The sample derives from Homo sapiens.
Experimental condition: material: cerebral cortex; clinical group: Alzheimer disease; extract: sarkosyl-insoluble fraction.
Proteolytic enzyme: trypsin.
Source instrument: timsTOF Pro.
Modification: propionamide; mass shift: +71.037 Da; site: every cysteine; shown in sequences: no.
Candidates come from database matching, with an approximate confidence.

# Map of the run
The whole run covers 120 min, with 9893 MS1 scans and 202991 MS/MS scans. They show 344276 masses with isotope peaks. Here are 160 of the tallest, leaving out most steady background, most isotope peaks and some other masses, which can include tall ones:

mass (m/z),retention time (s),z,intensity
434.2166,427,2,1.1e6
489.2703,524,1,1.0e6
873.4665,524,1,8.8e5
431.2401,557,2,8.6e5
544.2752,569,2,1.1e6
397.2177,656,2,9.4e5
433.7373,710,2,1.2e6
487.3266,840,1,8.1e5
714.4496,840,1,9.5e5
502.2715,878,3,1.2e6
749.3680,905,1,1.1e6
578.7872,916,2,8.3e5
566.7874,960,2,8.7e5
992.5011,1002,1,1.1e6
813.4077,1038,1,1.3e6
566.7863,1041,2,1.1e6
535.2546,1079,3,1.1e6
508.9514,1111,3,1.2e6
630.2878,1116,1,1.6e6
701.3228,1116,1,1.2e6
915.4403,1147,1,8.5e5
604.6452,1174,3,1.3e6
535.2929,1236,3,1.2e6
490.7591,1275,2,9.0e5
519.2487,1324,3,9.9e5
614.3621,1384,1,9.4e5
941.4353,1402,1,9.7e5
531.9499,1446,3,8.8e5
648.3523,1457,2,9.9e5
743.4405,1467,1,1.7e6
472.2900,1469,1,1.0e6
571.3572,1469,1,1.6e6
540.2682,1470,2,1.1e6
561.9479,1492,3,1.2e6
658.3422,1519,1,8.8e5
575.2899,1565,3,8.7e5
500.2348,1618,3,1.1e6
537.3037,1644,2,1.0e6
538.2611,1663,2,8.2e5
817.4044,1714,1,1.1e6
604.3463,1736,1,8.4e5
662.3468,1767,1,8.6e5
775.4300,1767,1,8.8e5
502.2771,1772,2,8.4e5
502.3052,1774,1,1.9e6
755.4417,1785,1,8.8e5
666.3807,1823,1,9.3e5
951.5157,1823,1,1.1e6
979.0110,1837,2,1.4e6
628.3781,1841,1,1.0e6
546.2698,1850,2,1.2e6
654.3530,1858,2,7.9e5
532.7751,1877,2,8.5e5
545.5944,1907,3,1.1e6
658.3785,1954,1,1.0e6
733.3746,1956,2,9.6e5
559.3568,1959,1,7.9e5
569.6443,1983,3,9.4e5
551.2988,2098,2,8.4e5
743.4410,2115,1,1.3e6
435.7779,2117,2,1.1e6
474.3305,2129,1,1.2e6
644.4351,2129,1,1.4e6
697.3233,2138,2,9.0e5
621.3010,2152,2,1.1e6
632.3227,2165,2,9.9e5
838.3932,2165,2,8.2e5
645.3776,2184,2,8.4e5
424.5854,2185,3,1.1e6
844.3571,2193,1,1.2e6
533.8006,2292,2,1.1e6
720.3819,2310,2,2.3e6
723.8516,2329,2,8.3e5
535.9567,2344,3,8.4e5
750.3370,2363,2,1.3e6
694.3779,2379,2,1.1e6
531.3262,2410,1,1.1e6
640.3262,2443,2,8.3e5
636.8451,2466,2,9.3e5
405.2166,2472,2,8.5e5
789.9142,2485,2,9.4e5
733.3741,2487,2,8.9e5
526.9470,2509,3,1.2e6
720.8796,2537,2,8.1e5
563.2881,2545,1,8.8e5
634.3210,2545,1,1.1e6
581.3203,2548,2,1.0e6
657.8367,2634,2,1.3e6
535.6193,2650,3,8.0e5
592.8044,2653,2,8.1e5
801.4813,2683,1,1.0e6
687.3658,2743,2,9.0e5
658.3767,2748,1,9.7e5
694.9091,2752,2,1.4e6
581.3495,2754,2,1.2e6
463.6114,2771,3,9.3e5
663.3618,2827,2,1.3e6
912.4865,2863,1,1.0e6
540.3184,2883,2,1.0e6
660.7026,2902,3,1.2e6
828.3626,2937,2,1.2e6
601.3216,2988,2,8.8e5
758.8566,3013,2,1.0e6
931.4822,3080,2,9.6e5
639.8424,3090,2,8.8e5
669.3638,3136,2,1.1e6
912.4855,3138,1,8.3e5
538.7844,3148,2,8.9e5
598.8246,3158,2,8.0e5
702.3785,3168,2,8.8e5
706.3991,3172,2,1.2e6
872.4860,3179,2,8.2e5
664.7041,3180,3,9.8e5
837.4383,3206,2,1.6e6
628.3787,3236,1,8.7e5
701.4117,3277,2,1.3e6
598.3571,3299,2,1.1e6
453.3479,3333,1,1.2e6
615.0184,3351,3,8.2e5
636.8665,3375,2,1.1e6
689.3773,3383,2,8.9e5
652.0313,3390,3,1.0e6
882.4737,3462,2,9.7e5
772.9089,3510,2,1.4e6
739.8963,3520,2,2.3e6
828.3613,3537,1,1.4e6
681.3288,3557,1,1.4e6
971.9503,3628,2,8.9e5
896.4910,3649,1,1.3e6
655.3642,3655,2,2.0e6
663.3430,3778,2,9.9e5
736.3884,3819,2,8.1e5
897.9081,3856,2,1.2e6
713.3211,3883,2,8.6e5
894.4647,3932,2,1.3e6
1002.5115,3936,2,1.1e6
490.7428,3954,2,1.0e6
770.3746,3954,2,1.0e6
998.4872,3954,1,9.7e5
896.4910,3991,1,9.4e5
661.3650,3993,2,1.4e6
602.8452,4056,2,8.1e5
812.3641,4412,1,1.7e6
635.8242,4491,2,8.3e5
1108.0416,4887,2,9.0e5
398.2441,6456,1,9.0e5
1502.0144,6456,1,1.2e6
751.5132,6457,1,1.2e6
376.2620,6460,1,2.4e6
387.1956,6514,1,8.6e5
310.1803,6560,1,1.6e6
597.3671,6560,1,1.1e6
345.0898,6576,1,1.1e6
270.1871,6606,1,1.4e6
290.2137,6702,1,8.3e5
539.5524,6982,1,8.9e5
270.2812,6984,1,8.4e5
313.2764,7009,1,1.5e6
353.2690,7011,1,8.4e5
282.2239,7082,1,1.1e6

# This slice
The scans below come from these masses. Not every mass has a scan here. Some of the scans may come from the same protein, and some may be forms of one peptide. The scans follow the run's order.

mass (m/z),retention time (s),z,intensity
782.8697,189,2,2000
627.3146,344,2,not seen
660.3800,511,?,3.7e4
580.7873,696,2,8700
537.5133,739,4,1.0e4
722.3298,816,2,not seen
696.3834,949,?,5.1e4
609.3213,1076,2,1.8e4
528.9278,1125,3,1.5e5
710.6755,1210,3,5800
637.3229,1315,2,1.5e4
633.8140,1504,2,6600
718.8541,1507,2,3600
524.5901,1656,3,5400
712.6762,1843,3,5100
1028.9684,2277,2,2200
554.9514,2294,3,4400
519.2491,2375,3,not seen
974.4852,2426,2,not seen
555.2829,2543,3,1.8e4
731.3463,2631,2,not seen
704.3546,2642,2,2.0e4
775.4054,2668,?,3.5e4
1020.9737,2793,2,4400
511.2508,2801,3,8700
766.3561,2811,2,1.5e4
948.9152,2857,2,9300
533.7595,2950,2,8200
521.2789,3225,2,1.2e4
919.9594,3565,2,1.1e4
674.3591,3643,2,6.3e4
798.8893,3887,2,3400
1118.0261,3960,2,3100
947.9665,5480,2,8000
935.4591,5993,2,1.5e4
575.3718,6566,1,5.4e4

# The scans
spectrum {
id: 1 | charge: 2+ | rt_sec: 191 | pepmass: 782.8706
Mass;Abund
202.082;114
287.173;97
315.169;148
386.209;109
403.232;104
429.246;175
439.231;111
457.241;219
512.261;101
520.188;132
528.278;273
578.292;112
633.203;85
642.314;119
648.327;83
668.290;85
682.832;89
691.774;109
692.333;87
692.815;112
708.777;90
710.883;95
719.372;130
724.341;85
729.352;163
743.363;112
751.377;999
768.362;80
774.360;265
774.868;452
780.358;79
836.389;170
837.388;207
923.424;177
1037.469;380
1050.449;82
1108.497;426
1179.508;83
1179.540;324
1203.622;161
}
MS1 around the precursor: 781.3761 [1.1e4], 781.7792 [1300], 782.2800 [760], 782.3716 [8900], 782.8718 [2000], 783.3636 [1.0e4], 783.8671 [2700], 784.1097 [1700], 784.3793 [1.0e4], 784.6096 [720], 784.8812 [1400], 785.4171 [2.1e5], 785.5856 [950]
Leading candidate: SNIAAANSGSNSSGATR
Estimated confidence: 99%
Alternative assignments: none close
Interpreted peaks:
  202.082 b2
  287.173 a3
  315.169 b3
  386.209 b4
  429.246 a5
  439.231 b5-H2O
  457.241 b5
  528.278 b6
  578.292 y6
  642.314 b7
  692.333 y7
  729.352 b8
  768.362 b9-H2O
  774.360 parent-NH3++
  774.868 parent-NH3++ iso1
  836.389 y9
  923.424 y10
  1037.469 y11
  1108.497 y12
  1179.540 y13

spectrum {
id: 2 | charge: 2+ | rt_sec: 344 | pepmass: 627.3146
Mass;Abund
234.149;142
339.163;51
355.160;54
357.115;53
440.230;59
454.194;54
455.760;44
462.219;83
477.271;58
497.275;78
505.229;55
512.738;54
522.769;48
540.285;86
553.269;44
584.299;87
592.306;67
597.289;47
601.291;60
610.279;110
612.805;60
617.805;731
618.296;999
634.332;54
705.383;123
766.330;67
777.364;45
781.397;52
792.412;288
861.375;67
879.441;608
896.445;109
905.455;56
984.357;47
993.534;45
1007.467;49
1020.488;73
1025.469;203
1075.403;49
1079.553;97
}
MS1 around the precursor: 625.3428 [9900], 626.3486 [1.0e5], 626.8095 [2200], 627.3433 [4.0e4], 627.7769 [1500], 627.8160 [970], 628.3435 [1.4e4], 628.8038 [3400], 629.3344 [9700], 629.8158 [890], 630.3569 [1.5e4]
Leading candidate: SSSISSIDKDSK
Estimated confidence: 99%
Alternative assignments: none close
Interpreted peaks:
  234.149 y2
  440.230 y8++
  462.219 b5
  477.271 y4
  540.285 y10++
  705.383 y6
  777.364 b8
  792.412 y7
  879.441 y8
  905.455 b9
  1020.488 b10
  1079.553 y10

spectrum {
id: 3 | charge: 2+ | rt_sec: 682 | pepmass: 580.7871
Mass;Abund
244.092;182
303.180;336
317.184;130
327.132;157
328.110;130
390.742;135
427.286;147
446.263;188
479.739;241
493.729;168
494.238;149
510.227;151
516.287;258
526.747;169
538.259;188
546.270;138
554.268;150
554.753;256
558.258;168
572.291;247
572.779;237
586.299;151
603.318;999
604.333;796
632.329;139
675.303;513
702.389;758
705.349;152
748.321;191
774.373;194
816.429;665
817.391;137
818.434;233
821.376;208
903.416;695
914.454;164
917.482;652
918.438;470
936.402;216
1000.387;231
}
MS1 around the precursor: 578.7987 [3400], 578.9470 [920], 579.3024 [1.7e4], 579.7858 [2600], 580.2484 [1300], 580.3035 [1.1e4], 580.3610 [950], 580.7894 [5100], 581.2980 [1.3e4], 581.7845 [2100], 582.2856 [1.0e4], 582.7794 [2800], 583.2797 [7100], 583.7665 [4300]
Leading candidate: DQTNVSAAAQR
Estimated confidence: 99%
Alternative assignments: none close
Interpreted peaks:
  244.092 b2
  303.180 y2
  327.132 b3-H2O
  328.110 b3-NH3
  516.287 y5
  558.258 b5
  586.299 y6-NH3
  603.318 y6
  702.389 y7
  816.429 y8
  917.482 y9

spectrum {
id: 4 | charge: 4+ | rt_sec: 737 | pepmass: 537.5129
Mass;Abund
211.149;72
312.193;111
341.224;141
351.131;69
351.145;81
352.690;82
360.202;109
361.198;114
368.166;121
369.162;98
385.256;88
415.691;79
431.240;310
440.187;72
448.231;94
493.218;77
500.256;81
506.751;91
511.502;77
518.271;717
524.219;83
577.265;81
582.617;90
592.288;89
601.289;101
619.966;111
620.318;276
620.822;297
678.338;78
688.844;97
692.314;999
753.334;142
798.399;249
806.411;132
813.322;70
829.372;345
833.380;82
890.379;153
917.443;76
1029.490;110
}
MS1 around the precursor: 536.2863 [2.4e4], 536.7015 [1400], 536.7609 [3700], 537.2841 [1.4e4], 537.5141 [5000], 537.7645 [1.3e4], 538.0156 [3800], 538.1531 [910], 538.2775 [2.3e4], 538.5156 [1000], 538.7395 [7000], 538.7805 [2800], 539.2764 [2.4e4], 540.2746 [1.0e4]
Leading candidate: QQQQSGNHPITVHCSAGAGR
Estimated confidence: 90%
Alternative assignments: none close
Interpreted peaks:
  312.193 PIT internal
  360.202 y4
  431.240 y5
  500.256 y6-H2O
  518.271 y6
  601.289 b11-H2O++
  620.318 y12++
  620.822 y12++ iso1
  688.844 y13++
  692.314 y7
  753.334 b7-H2O
  829.372 y8
  890.379 b8-H2O
  1029.490 y10

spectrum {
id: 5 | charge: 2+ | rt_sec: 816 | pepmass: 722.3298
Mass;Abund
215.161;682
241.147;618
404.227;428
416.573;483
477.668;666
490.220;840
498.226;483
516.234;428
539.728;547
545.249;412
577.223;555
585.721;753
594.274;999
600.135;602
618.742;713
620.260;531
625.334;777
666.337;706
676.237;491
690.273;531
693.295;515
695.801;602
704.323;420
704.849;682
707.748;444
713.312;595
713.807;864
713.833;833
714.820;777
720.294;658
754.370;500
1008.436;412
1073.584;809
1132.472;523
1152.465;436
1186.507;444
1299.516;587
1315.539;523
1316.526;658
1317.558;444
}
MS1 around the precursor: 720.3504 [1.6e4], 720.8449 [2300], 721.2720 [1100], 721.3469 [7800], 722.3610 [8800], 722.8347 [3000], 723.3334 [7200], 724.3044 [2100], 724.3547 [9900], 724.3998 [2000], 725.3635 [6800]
Leading candidate: KEEECESYTVR
Estimated confidence: 99%
Alternative assignments: none close
Interpreted peaks:
  498.226 b4-H2O
  516.234 b4
  577.223 b9-NH3++
  625.334 y5
  690.273 b5
  713.312 parent-H2O++
  713.807 parent-NH3++
  754.370 y6
  1152.465 b9-H2O
  1186.507 y9
  1315.539 y10

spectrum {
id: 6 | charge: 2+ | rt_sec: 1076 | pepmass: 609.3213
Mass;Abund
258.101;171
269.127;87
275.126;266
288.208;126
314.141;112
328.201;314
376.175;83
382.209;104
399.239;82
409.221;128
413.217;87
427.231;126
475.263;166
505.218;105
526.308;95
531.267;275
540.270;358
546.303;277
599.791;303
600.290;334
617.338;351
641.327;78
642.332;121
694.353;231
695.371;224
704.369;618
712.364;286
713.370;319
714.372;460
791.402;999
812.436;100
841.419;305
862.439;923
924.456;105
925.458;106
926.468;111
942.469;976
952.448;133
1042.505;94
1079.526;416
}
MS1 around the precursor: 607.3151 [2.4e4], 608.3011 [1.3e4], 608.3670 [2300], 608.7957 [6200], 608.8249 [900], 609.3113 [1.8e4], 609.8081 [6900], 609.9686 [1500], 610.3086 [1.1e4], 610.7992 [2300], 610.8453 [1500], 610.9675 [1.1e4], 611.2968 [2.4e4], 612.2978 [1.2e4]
Leading candidate: GAGGLASSAATAQR
Estimated confidence: 90%
Alternative assignments: none close
Interpreted peaks:
  399.239 a6
  409.221 b6-H2O
  427.231 b6
  475.263 y4
  546.303 y5
  617.338 y6
  704.369 y7
  791.402 y8
  862.439 y9

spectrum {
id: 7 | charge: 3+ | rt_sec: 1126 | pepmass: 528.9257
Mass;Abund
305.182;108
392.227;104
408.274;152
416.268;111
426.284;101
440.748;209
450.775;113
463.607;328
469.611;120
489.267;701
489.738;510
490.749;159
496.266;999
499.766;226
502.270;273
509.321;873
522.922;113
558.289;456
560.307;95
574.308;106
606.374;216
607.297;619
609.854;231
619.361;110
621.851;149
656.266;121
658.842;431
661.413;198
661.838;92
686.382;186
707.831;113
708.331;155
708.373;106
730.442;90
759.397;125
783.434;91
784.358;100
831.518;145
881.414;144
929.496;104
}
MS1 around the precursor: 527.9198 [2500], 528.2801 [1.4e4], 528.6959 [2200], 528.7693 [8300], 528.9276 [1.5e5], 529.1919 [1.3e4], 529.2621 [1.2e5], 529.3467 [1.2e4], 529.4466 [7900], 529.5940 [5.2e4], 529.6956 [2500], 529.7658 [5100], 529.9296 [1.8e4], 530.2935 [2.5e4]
Leading candidate: not identified

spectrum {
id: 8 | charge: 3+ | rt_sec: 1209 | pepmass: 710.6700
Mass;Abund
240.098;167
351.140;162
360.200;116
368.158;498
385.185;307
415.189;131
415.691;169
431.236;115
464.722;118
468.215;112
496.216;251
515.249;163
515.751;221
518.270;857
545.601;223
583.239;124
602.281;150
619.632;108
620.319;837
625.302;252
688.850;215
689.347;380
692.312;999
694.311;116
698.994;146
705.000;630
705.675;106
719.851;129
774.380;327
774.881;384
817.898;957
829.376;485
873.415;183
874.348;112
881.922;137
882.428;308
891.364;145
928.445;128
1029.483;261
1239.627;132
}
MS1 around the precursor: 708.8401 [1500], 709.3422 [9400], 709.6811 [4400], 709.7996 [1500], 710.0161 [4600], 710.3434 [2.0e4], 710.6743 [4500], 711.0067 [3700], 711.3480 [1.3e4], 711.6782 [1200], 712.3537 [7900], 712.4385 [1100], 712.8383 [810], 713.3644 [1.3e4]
Compared with scan 4, the neutral mass is about 17.03 Da lighter. The peaks in common include that scan's y4, y5, y6, y7, y8, y10, y12++ and y13++.
Leading candidate: [-17.0265]-QQQQSGNHPITVHCSAGAGR
Estimated confidence: 99%
Alternative assignments: none close
Interpreted peaks:
  240.098 b2
  360.200 y4
  368.158 b3
  385.185 QQQ internal
  415.189 y8++
  431.236 y5
  464.722 y9++
  496.216 b4
  515.249 y10++
  518.270 y6
  620.319 y12++
  688.850 y13++
  692.312 y7
  705.000 parent-NH3+++
  719.851 b13++
  774.380 y15++
  774.881 y15++ iso1
  817.898 y16++
  829.376 y8
  873.415 y17-NH3++
  874.348 b8-NH3
  881.922 y17++
  891.364 b8
  928.445 y9
  1029.483 y10
  1239.627 y12

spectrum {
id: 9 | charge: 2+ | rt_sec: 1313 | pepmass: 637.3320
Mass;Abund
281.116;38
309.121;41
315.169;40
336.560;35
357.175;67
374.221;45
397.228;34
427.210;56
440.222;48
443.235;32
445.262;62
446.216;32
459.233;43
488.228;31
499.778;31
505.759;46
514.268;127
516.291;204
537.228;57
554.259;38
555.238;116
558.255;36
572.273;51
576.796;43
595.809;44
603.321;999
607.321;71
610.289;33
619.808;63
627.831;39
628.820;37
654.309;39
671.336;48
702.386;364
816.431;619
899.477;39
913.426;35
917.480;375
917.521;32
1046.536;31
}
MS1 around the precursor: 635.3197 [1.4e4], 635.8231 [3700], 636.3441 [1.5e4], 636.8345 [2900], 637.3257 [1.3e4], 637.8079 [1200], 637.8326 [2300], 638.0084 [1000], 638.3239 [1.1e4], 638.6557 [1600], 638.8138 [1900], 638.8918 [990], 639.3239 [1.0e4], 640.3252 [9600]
Against scan 3, this peptide measures about 113.09 Da heavier. The peaks in common include scan 3's y5, y6, y7, y8 and y9. Moved by the same mass: scan 3's b2 to 357.175 (b3 here), b5 to 671.336 (b6 here).
Leading candidate: LDQTNVSAAAQR
Estimated confidence: 99%
Alternative assignments: none close
Interpreted peaks:
  315.169 TNV internal
  357.175 b3
  374.221 y3
  440.222 b4-H2O
  514.268 y10-H2O++
  516.291 y5
  554.259 b5-H2O
  555.238 b5-NH3
  572.273 b5
  603.321 y6
  628.820 parent-NH3++
  654.309 b6-NH3
  671.336 b6
  702.386 y7
  816.431 y8
  899.477 y9-H2O
  917.480 y9

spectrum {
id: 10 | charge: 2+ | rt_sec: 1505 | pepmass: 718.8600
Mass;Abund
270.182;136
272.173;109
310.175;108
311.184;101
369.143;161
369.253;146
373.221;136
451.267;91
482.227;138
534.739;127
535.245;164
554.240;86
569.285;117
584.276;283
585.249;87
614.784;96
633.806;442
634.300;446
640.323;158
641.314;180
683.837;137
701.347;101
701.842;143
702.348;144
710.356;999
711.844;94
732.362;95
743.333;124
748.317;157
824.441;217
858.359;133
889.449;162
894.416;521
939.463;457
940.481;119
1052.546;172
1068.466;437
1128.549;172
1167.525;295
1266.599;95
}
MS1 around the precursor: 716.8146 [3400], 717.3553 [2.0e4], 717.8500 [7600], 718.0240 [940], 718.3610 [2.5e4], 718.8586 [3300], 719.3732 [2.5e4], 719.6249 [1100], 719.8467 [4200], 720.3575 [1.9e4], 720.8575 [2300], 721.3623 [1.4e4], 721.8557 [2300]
Leading candidate: AVVVCPKDEDYK
Estimated confidence: 99%
Alternative assignments: none close
Interpreted peaks:
  270.182 b3
  310.175 y2
  369.253 b4
  534.739 y8++
  535.245 y8++ iso1
  554.240 y4
  584.276 y9++
  585.249 PKDED internal
  633.806 y10++
  710.356 parent-NH3++
  748.317 PKDEDY internal
  894.416 y7
  1068.466 y8
  1167.525 y9
  1266.599 y10

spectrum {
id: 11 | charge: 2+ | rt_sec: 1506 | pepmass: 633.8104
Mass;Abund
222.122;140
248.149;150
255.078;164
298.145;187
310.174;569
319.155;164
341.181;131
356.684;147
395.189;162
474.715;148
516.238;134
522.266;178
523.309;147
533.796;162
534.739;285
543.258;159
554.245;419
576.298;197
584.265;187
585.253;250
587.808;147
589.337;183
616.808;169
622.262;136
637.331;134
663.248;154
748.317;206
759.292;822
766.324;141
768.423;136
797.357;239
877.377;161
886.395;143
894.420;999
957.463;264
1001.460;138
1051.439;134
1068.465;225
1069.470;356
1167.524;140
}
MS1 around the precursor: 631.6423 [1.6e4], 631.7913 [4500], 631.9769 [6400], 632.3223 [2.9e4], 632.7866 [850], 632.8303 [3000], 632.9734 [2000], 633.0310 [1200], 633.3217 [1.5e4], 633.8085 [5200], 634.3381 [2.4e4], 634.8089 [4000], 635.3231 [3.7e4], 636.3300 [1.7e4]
Compared with scan 10, the neutral mass is about 170.10 Da lighter. Recurring here: scan 10's y2, y4, y7, y8, y8++, y9 and y9++.
Leading candidate: VVCPKDEDYK
Estimated confidence: 99%
Alternative assignments: none close
Interpreted peaks:
  310.174 y2
  341.181 PKD internal
  534.739 y8++
  554.245 y4
  584.265 y9++
  797.357 y6
  877.377 y7-NH3
  894.420 y7
  1051.439 y8-NH3
  1068.465 y8
  1167.524 y9

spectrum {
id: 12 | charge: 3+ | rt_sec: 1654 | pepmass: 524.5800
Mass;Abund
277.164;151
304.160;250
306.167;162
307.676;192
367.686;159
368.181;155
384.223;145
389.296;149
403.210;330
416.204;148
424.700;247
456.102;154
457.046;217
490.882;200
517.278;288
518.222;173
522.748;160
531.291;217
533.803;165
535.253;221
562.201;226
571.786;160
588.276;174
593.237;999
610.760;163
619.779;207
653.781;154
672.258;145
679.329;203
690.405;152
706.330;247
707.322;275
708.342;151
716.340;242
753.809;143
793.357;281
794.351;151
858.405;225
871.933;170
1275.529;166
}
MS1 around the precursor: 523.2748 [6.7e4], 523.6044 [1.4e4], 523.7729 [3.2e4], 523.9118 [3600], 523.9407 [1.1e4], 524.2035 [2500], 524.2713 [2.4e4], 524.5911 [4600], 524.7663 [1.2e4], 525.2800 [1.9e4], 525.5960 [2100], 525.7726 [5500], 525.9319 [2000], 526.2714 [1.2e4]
Leading candidate: KPASFM[+15.9949]TSICDER
Estimated confidence: 99%
Alternative assignments: none close
Interpreted peaks:
  304.160 y2
  384.223 b4
  424.700 b8-H2O++
  531.291 b5
  593.237 y4
  706.330 y5
  793.357 y6
  1275.529 y10

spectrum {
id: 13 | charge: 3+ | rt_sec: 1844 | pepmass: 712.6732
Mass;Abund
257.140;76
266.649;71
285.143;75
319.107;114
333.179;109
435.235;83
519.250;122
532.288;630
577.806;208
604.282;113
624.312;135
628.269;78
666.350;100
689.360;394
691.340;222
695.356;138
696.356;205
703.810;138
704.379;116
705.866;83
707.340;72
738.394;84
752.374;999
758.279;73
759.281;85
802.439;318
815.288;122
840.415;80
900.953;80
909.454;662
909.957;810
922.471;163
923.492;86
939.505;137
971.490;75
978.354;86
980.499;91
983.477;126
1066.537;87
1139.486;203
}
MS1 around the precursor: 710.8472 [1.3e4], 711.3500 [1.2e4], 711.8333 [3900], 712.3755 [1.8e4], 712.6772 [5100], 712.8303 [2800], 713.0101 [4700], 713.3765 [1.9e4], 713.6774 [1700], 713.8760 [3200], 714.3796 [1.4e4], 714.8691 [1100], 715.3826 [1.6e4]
Leading candidate: GNM[+15.9949]PQR[+28.0313]GGGGGGSGGIGYPYPR
Estimated confidence: 35%
Alternative assignments: none close
Interpreted peaks:
  266.649 y4++
  319.107 b3
  435.235 y3
  532.288 y4
  691.340 parent-CH4SO+++
  695.356 y5
  752.374 y6
  900.953 y19-NH3++
  909.454 y19++
  909.957 y19++ iso1
  922.471 y8
  1066.537 y10
  1139.486 b13-H2O

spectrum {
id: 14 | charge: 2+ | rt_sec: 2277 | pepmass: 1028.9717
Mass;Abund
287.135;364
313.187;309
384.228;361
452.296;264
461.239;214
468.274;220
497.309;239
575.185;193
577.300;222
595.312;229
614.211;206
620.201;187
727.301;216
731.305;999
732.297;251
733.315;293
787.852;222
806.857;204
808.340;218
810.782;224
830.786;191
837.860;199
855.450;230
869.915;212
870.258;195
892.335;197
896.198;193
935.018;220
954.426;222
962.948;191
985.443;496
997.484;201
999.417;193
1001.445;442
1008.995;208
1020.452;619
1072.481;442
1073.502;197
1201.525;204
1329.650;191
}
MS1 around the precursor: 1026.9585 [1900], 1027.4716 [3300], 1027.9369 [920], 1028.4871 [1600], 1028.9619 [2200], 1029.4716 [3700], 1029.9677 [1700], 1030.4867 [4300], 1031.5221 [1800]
Leading candidate: LQAALDDEEAGGRPAM[+15.9949]EPGN
Estimated confidence: 80%
Alternative assignments: LQAALDDEEAGGRP[+15.9949]AMEPGN (10%)
Interpreted peaks for the leading candidate:
  287.135 y3
  313.187 b3
  384.228 b4
  497.309 b5
  595.312 b6-NH3
  731.305 y7
  954.426 b19-NH3++
  962.948 b19++
  985.443 b9
  1001.445 y10
  1020.452 parent-NH3++
  1072.481 y11
  1201.525 y12

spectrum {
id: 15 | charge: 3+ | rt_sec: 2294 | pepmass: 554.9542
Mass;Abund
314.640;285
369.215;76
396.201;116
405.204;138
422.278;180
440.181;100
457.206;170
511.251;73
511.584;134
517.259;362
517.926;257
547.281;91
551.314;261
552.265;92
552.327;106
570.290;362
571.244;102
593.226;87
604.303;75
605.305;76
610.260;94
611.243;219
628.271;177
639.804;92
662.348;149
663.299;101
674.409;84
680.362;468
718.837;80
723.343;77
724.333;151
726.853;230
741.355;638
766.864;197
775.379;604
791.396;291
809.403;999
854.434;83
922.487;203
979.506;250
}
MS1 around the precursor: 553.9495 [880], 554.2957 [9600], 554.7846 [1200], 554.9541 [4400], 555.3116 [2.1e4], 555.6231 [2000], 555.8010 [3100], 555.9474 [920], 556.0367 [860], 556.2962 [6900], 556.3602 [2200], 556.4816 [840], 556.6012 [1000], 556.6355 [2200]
Leading candidate: IPGTSNNGLEEEFKK
Estimated confidence: 99%
Alternative assignments: none close
Interpreted peaks:
  369.215 b4
  396.201 y6-H2O++
  405.204 y6++
  422.278 y3
  457.206 PGTSN internal
  517.259 y14+++
  547.281 y9++
  551.314 y4
  570.290 b6
  571.244 PGTSNN internal
  604.303 y10++
  662.348 y5-H2O
  680.362 y5
  723.343 b8-H2O
  724.333 b8-NH3
  726.853 y13++
  741.355 b8
  766.864 y14-NH3++
  775.379 y14++
  791.396 y6-H2O
  809.403 y6
  854.434 b9
  922.487 y7
  979.506 y8

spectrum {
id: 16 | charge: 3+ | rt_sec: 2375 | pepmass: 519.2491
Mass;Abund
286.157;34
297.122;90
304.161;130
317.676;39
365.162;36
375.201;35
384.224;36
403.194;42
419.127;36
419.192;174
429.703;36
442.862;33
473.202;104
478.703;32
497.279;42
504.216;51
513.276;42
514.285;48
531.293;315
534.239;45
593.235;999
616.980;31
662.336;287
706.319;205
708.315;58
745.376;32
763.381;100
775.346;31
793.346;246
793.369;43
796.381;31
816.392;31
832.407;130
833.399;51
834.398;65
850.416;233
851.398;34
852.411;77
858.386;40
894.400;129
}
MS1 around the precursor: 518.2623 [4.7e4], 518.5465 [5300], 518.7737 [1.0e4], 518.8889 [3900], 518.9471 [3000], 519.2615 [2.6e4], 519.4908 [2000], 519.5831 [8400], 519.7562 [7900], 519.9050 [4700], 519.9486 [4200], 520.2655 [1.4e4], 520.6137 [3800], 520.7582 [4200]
Against scan 12, this peptide measures about 15.99 Da lighter. Shared peaks include scan 12's b4, b5, y2, y4, y5 and y6.
Leading candidate: KPASFMTSICDER
Estimated confidence: 99%
Alternative assignments: none close
Interpreted peaks:
  297.122 y4++
  304.161 y2
  384.224 b4
  419.127 CDE internal
  419.192 y3
  504.216 y8-H2O++
  513.276 b5-H2O
  531.293 b5
  534.239 PASFM internal
  593.235 y4
  662.336 b6
  706.319 y5
  745.376 b7-H2O
  763.381 b7
  775.346 y6-H2O
  793.346 y6
  832.407 b8-H2O
  850.416 b8
  894.400 y7

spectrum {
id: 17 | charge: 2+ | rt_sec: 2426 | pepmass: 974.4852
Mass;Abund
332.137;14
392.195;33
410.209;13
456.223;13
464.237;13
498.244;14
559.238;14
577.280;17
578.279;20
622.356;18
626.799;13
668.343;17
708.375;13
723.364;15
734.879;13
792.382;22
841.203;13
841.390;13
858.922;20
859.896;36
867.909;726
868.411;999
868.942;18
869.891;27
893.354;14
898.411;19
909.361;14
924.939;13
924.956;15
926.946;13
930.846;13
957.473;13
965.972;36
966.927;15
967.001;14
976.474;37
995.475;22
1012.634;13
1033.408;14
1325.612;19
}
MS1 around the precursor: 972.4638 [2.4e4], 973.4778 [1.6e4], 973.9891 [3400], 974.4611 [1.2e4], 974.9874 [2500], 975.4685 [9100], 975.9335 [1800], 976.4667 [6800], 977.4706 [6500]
Leading candidate: VLPPNTTQEQVYNACAK via the M+1 peak
Estimated confidence: 25%
Alternative assignments: VLPPN[+0.9840]TTQEQVYNACAK (5%)
Interpreted peaks for the leading candidate:
  392.195 y3
  577.280 y5
  578.279 y5 iso1
  622.356 b6
  867.909 y15++
  868.411 y15++ iso1
  1325.612 y11

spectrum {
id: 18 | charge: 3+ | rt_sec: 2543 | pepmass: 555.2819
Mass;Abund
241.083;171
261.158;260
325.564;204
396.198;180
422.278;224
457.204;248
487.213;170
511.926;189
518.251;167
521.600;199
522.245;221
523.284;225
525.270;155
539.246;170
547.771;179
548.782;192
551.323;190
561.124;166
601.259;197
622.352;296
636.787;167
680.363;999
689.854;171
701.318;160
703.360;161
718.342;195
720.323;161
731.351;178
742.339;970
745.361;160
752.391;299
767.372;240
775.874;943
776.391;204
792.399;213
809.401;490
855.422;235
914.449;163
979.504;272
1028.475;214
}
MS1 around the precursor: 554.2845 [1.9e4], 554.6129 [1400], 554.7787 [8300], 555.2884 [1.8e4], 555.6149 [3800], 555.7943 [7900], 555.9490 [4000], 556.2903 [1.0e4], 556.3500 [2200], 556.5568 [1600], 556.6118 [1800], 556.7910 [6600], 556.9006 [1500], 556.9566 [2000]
Against scan 15, the neutral mass is about 0.98 Da heavier. The peaks in common include that scan's y3, y4, y5, y6 and y8. Shifted by that mass, divided by the ion's charge: that scan's b8 to 742.339, b9 to 855.422, y9++ to 547.771, y14++ to 775.874.
Leading candidate: IPGTSNN[+0.9840]GLEEEFKK
Estimated confidence: 95%
Alternative assignments: none close
Interpreted peaks:
  396.198 y6-H2O++
  422.278 y3
  457.204 PGTSN internal
  547.771 y9++
  551.323 y4
  680.363 y5
  718.342 y13-H2O++
  742.339 b8
  775.874 y14++
  809.401 y6
  855.422 b9
  979.504 y8

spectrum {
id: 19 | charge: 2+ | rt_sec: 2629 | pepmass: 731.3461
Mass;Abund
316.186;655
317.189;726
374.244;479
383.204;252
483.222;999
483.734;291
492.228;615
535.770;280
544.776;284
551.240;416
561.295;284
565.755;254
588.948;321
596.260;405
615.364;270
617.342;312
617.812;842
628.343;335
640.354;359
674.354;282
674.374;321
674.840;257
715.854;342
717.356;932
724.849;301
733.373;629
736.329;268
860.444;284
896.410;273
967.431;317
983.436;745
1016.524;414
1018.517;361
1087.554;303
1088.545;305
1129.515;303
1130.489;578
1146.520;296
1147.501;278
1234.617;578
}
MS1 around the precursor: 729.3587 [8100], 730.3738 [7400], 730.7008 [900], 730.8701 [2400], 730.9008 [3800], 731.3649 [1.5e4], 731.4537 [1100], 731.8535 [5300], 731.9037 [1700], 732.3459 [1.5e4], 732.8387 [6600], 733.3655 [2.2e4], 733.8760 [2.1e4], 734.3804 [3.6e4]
Leading candidate: NHCGIASAASYPTV
Estimated confidence: 90%
Alternative assignments: none close
Interpreted peaks:
  316.186 y3
  483.222 b10-H2O++
  492.228 b10++
  596.260 b5
  736.329 b7-H2O
  896.410 b9
  983.436 b10
  1018.517 y11-H2O
  1146.520 b11

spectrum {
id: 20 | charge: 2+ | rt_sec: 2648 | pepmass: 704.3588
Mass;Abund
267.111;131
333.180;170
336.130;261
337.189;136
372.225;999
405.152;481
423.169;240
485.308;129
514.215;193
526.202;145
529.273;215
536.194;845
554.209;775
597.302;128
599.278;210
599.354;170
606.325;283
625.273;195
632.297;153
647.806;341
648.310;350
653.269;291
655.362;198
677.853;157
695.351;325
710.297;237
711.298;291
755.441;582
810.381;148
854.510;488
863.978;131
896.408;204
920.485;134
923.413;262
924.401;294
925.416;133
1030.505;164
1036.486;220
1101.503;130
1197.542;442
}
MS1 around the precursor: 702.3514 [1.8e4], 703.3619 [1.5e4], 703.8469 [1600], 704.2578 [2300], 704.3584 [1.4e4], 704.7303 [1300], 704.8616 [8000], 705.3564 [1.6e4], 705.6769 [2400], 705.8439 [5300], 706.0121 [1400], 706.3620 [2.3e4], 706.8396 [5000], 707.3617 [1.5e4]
Leading candidate: ITYCHLPFQSK
Estimated confidence: 90%
Alternative assignments: none close
Interpreted peaks:
  597.302 y9++
  606.325 y5
  647.806 y10++
  648.310 y10++ iso1
  695.351 parent-H2O++
  1030.505 y8

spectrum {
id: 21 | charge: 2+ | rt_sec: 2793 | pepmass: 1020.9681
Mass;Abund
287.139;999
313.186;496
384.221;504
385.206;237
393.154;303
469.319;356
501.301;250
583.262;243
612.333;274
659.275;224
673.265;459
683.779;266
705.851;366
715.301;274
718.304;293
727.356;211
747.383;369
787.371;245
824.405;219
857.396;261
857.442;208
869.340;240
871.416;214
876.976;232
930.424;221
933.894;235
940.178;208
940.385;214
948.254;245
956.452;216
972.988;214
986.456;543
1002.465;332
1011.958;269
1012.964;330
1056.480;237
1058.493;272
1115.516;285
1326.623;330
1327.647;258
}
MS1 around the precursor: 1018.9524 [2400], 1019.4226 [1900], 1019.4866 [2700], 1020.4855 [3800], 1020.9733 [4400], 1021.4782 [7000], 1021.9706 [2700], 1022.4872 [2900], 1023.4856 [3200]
Leading candidate: LQAALDDEEAGGRPAMEPGN
Estimated confidence: 75%
Alternative assignments: none close
Interpreted peaks:
  287.139 y3
  313.186 b3
  384.221 b4
  612.333 b6
  715.301 y7
  727.356 b7
  871.416 y8
  1011.958 parent-H2O++
  1056.480 b10
  1326.623 b13

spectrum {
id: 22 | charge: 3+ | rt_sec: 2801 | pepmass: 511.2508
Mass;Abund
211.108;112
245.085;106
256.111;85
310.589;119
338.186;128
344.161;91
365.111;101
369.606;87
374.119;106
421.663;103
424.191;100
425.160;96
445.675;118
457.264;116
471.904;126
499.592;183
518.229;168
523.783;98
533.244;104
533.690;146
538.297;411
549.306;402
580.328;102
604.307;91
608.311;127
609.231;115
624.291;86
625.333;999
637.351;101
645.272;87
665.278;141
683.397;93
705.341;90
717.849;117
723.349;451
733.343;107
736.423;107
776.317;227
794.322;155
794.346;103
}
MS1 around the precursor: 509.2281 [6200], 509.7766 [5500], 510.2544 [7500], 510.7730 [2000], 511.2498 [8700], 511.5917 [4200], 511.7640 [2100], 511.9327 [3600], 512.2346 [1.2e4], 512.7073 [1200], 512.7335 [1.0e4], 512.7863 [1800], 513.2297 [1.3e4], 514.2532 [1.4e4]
Leading candidate: EKYDEEISSLYR
Estimated confidence: 99%
Alternative assignments: none close
Interpreted peaks:
  211.108 b3++
  338.186 y2
  374.119 DEE internal
  518.229 b4-H2O
  538.297 y4
  608.311 y5-NH3
  625.333 y5
  665.278 b5
  776.317 b6-H2O
  794.322 b6

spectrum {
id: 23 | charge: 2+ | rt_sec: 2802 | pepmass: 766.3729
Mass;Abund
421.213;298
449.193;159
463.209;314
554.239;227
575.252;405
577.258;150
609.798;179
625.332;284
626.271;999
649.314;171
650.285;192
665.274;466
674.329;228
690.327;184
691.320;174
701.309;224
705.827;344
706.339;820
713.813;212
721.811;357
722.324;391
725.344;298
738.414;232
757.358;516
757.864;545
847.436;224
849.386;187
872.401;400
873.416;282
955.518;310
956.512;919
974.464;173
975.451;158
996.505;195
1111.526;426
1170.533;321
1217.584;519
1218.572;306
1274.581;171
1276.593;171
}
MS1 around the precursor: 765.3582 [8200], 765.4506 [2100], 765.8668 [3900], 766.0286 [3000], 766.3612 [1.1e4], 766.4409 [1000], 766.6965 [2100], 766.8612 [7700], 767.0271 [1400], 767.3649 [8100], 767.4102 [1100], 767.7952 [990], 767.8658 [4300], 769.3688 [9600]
Leading candidate: EKYDEEISSLYR
Estimated confidence: 99%
Alternative assignments: none close
Interpreted peaks:
  421.213 b3
  625.332 y5
  665.274 b5
  738.414 y6
  757.358 parent-H2O++
  757.864 parent-NH3++
  996.505 y8
  1111.526 y9
  1274.581 y10

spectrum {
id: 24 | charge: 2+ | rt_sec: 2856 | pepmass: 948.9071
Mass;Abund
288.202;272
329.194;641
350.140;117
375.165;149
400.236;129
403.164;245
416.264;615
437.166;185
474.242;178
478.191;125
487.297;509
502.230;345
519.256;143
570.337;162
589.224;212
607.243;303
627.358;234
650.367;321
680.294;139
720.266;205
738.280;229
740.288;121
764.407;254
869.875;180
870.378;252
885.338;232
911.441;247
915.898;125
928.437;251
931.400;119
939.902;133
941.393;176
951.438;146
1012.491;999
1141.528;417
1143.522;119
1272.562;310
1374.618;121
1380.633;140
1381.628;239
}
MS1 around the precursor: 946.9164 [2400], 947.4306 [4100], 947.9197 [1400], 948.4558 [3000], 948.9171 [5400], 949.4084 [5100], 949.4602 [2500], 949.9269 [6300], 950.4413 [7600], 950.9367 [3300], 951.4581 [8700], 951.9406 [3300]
Leading candidate: SAYDSTMETM[+15.9949]NYAQIR
Estimated confidence: 99%
Alternative assignments: none close
Interpreted peaks:
  288.202 y2
  416.264 y3
  437.166 b4
  487.297 y4
  607.243 b6-H2O
  650.367 y5
  738.280 b7-H2O
  764.407 y6
  869.875 y14++
  870.378 y14++ iso1
  885.338 b8
  911.441 y7
  939.902 parent-H2O++
  1012.491 y8
  1141.528 y9
  1272.562 y10

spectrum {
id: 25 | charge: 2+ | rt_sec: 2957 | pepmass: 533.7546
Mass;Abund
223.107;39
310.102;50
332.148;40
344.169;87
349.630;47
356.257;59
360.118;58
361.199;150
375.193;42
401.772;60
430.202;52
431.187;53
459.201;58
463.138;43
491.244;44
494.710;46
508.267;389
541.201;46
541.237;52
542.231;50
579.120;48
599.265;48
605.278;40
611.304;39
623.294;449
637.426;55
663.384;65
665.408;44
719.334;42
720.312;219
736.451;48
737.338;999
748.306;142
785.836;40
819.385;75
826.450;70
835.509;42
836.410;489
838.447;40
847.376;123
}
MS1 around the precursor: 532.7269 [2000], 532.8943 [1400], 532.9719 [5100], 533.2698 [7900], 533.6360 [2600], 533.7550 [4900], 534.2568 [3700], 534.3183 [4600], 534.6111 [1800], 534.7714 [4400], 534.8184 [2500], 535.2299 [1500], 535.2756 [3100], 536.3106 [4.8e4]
Leading candidate: ETVNDFWR
Estimated confidence: 99%
Alternative assignments: none close
Interpreted peaks:
  344.169 y2-NH3
  361.199 y2
  491.244 y3-NH3
  508.267 y3
  623.294 y4
  719.334 y5-H2O
  720.312 y5-NH3
  737.338 y5
  819.385 y6-NH3
  836.410 y6

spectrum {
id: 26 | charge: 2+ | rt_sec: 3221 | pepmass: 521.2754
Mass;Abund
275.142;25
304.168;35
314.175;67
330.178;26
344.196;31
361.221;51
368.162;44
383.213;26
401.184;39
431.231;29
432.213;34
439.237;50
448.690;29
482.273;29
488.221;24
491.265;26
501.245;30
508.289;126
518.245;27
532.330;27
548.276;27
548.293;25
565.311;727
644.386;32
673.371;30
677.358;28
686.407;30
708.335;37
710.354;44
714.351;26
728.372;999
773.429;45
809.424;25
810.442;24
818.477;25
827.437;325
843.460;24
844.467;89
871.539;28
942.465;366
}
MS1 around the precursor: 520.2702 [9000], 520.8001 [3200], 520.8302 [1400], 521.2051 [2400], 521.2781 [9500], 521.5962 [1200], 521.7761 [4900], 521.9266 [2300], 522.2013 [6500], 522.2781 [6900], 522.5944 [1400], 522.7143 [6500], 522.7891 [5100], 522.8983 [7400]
Leading candidate: VDVYGFVSR
Estimated confidence: 99%
Alternative assignments: none close
Interpreted peaks:
  304.168 GFV internal
  314.175 b3
  344.196 y3-NH3
  361.221 y3
  368.162 YGF internal
  491.265 y4-NH3
  508.289 y4
  548.276 y5-NH3
  565.311 y5
  710.354 y6-H2O
  728.372 y6
  809.424 y7-H2O
  827.437 y7
  942.465 y8

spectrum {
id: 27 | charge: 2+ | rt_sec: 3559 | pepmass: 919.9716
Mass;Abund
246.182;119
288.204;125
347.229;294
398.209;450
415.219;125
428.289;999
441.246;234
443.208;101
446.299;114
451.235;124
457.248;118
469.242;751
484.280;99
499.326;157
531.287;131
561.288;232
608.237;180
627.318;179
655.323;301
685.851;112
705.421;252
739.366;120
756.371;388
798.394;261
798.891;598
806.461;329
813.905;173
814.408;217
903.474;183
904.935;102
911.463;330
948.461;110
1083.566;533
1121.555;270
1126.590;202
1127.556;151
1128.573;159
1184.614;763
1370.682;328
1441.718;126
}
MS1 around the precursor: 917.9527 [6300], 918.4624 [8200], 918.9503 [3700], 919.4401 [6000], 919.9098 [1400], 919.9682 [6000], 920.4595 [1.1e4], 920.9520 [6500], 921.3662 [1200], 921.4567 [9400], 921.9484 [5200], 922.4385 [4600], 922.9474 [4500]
Leading candidate: no peptide assigned

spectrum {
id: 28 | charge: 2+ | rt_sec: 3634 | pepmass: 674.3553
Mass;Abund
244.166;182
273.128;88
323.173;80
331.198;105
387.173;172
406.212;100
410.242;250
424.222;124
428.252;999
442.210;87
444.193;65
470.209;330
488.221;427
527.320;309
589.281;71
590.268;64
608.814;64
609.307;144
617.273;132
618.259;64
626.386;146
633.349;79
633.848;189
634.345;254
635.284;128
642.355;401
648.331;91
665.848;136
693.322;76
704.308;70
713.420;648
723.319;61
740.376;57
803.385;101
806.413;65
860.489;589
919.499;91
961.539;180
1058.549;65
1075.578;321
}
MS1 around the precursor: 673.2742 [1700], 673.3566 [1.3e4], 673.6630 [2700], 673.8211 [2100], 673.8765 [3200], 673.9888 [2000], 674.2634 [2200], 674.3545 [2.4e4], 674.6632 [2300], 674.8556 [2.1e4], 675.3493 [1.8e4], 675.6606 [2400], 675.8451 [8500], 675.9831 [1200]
Leading candidate: MENIDSTILSPK
Estimated confidence: 30%
Alternative assignments: none close
Interpreted peaks:
  244.166 y2
  331.198 y3
  470.209 b4-H2O
  488.221 b4
  608.814 y11++
  860.489 y8

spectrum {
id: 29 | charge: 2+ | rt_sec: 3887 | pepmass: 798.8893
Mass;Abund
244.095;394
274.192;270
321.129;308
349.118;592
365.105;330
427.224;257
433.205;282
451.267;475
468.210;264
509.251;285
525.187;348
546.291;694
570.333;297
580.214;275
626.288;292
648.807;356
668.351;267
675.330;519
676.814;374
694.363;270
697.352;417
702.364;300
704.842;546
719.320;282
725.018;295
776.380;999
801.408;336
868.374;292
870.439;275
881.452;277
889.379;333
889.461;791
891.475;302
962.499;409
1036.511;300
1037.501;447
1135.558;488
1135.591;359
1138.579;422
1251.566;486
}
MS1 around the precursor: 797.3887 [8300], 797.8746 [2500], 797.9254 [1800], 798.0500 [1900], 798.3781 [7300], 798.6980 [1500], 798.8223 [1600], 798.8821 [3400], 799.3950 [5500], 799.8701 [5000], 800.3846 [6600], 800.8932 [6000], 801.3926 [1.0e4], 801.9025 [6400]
Leading candidate: SCSIVM[+15.9949]LTELEER
Estimated confidence: 99%
Alternative assignments: none close
Interpreted peaks:
  321.129 a3
  349.118 b3
  433.205 y3
  546.291 y4
  668.351 y11++
  675.330 y5
  776.380 y6
  889.461 y7
  1036.511 y8
  1135.558 y9

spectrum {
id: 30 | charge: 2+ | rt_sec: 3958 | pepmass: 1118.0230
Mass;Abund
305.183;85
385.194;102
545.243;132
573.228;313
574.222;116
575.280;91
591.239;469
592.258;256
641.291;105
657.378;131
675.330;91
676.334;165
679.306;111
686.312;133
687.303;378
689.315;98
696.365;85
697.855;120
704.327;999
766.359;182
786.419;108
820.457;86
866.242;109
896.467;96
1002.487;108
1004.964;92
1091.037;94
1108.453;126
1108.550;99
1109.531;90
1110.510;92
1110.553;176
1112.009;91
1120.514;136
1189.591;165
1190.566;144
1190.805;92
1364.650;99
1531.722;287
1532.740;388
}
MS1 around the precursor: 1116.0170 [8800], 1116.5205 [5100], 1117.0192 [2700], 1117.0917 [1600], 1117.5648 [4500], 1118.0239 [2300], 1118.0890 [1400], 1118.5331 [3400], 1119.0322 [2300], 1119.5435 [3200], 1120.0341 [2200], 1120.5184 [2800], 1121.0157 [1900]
Leading candidate: EEFNALPACPIQATCEAASK
Estimated confidence: 90%
Alternative assignments: none close
Interpreted peaks:
  305.183 y3
  573.228 b5-H2O
  574.222 b5-NH3
  591.239 b5
  676.334 a6
  679.306 y6
  686.312 b6-H2O
  687.303 b6-NH3
  704.327 b6
  766.359 y14++
  1109.531 parent-NH3++
  1189.591 y11
  1531.722 y14

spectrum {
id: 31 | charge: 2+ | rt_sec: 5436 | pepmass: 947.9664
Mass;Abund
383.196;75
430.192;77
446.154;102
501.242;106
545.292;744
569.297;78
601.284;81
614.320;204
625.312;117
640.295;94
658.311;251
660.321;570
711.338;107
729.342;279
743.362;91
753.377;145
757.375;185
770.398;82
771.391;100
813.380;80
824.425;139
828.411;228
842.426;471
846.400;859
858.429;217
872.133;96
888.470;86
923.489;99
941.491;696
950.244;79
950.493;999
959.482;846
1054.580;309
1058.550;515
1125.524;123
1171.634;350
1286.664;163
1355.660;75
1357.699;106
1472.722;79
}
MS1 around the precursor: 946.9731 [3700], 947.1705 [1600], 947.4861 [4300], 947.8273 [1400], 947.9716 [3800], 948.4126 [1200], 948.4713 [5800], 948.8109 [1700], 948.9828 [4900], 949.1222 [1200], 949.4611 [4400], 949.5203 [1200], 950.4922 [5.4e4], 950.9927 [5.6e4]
Leading candidate: TLADVNGVIEEEFTMAR
Estimated confidence: 60%
Alternative assignments: none close
Interpreted peaks:
  383.196 b4-H2O
  614.320 b6
  625.312 y5
  753.377 b8-NH3
  770.398 b8
  1125.524 y9

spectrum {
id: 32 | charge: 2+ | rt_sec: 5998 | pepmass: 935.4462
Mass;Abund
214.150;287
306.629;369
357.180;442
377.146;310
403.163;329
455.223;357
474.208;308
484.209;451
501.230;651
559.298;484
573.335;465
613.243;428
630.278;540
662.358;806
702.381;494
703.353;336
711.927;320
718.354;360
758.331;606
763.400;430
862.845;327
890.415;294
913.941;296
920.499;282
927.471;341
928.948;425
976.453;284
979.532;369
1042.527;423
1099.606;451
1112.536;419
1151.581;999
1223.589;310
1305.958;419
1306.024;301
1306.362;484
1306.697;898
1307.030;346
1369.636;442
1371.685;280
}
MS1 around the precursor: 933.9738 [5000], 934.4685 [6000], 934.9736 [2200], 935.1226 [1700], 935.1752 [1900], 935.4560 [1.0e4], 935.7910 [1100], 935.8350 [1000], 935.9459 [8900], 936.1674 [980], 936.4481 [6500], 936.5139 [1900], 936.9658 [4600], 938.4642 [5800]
Leading candidate: N[+0.9840]ATNVEQAFMTMAAEIK
Estimated confidence: 50%
Alternative assignments: NATN[+0.9840]VEQAFMTMAAEIK (20%)
Interpreted peaks for the leading candidate:
  403.163 MAAE internal
  484.209 b5-NH3
  501.230 b5
  613.243 b6-NH3
  630.278 b6
  662.358 y6
  758.331 b7
  763.400 y7
  976.453 b9
  1112.536 y10
  1223.589 y11-NH3
  1369.636 y12

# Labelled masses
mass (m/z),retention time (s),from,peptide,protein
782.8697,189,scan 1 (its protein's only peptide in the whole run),SNIAAANSGSNSSGATR,XKR4 (rests on one peptide)
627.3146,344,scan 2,SSSISSIDKDSK,STXBP5L
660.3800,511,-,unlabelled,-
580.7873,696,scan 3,DQTNVSAAAQR,HNRNPU
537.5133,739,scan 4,QQQQSGNHPITVHCSAGAGR,PTPRA
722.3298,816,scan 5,KEEECESYTVR,PTPRA
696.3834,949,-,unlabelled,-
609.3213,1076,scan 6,GAGGLASSAATAQR,PRRT1
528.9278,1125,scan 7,unlabelled,-
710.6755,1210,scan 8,[-17.0265]-QQQQSGNHPITVHCSAGAGR,PTPRA
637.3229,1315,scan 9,LDQTNVSAAAQR,HNRNPU
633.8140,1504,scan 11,VVCPKDEDYK,HNRNPU
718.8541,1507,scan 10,AVVVCPKDEDYK,HNRNPU
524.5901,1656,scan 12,KPASFM[+15.9949]TSICDER,ACLY
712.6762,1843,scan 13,GNM[+15.9949]PQR[+28.0313]GGGGGGSGGIGYPYPR (only a guess),"HNRNPU, if the peptide is right"
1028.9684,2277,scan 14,LQAALDDEEAGGRPAM[+15.9949]EPGN (site uncertain),HNRNPU
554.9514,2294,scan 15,IPGTSNNGLEEEFKK,PTPRA
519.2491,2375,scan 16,KPASFMTSICDER,ACLY
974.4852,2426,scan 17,VLPPNTTQEQVYNACAK via the M+1 peak (only a guess),"KIF5C, if the peptide is right"
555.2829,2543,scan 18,IPGTSNN[+0.9840]GLEEEFKK,PTPRA
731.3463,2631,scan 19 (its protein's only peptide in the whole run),NHCGIASAASYPTV,CTSL (rests on one peptide)
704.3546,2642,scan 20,ITYCHLPFQSK,STXBP5L
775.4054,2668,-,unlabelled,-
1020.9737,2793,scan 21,LQAALDDEEAGGRPAMEPGN (uncertain),"HNRNPU, if the peptide is right"
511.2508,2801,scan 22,EKYDEEISSLYR,KIF5C
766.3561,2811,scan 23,EKYDEEISSLYR,KIF5C
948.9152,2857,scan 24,SAYDSTMETM[+15.9949]NYAQIR,ACLY
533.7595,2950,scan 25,ETVNDFWR,PTPRA (or a close relative)
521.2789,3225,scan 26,VDVYGFVSR,PTPRA
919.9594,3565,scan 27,unlabelled,-
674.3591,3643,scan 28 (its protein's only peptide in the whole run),MENIDSTILSPK (only a guess),"HORMAD1, if the peptide is right (rests on one peptide)"
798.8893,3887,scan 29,SCSIVM[+15.9949]LTELEER,PTPRA
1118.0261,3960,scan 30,EEFNALPACPIQATCEAASK,PTPRA
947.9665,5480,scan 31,TLADVNGVIEEEFTMAR (uncertain),"KIF5C, if the peptide is right"
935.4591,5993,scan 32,N[+0.9840]ATNVEQAFMTMAAEIK (uncertain),"RAB1B (or a close relative), if the peptide is right"
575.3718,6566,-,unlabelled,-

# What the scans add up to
- Scans 2 and 20: 2 peptides of Syntaxin-binding protein 5-like (STXBP5L, Q9Y2K9). These scans cover residues 158-168 and 818-829 of its 1186 residues.
- Scans 3, 9, 10, 11 and 14: 5 peptides of Heterogeneous nuclear ribonucleoprotein U (HNRNPU, Q00839). These scans cover residues 38-57, 579-590 and 603-614 of its 825 residues. Scans 13 and 21 may belong here too.
- Scans 4, 5, 8, 15, 18, 25, 26, 29 and 30: 7 peptides of Receptor-type tyrosine-protein phosphatase alpha (PTPRA, P18433). These scans cover residues 243-262, 319-326, 468-476, 525-539, 626-638, 664-674 and 719-738 of its 802 residues. 1 of the peptides could also come from a close relative.
- Scans 12, 16 and 24: 2 peptides of ATP-citrate synthase (ACLY, P53396). These scans cover residues 577-592 and 836-848 of its 1101 residues.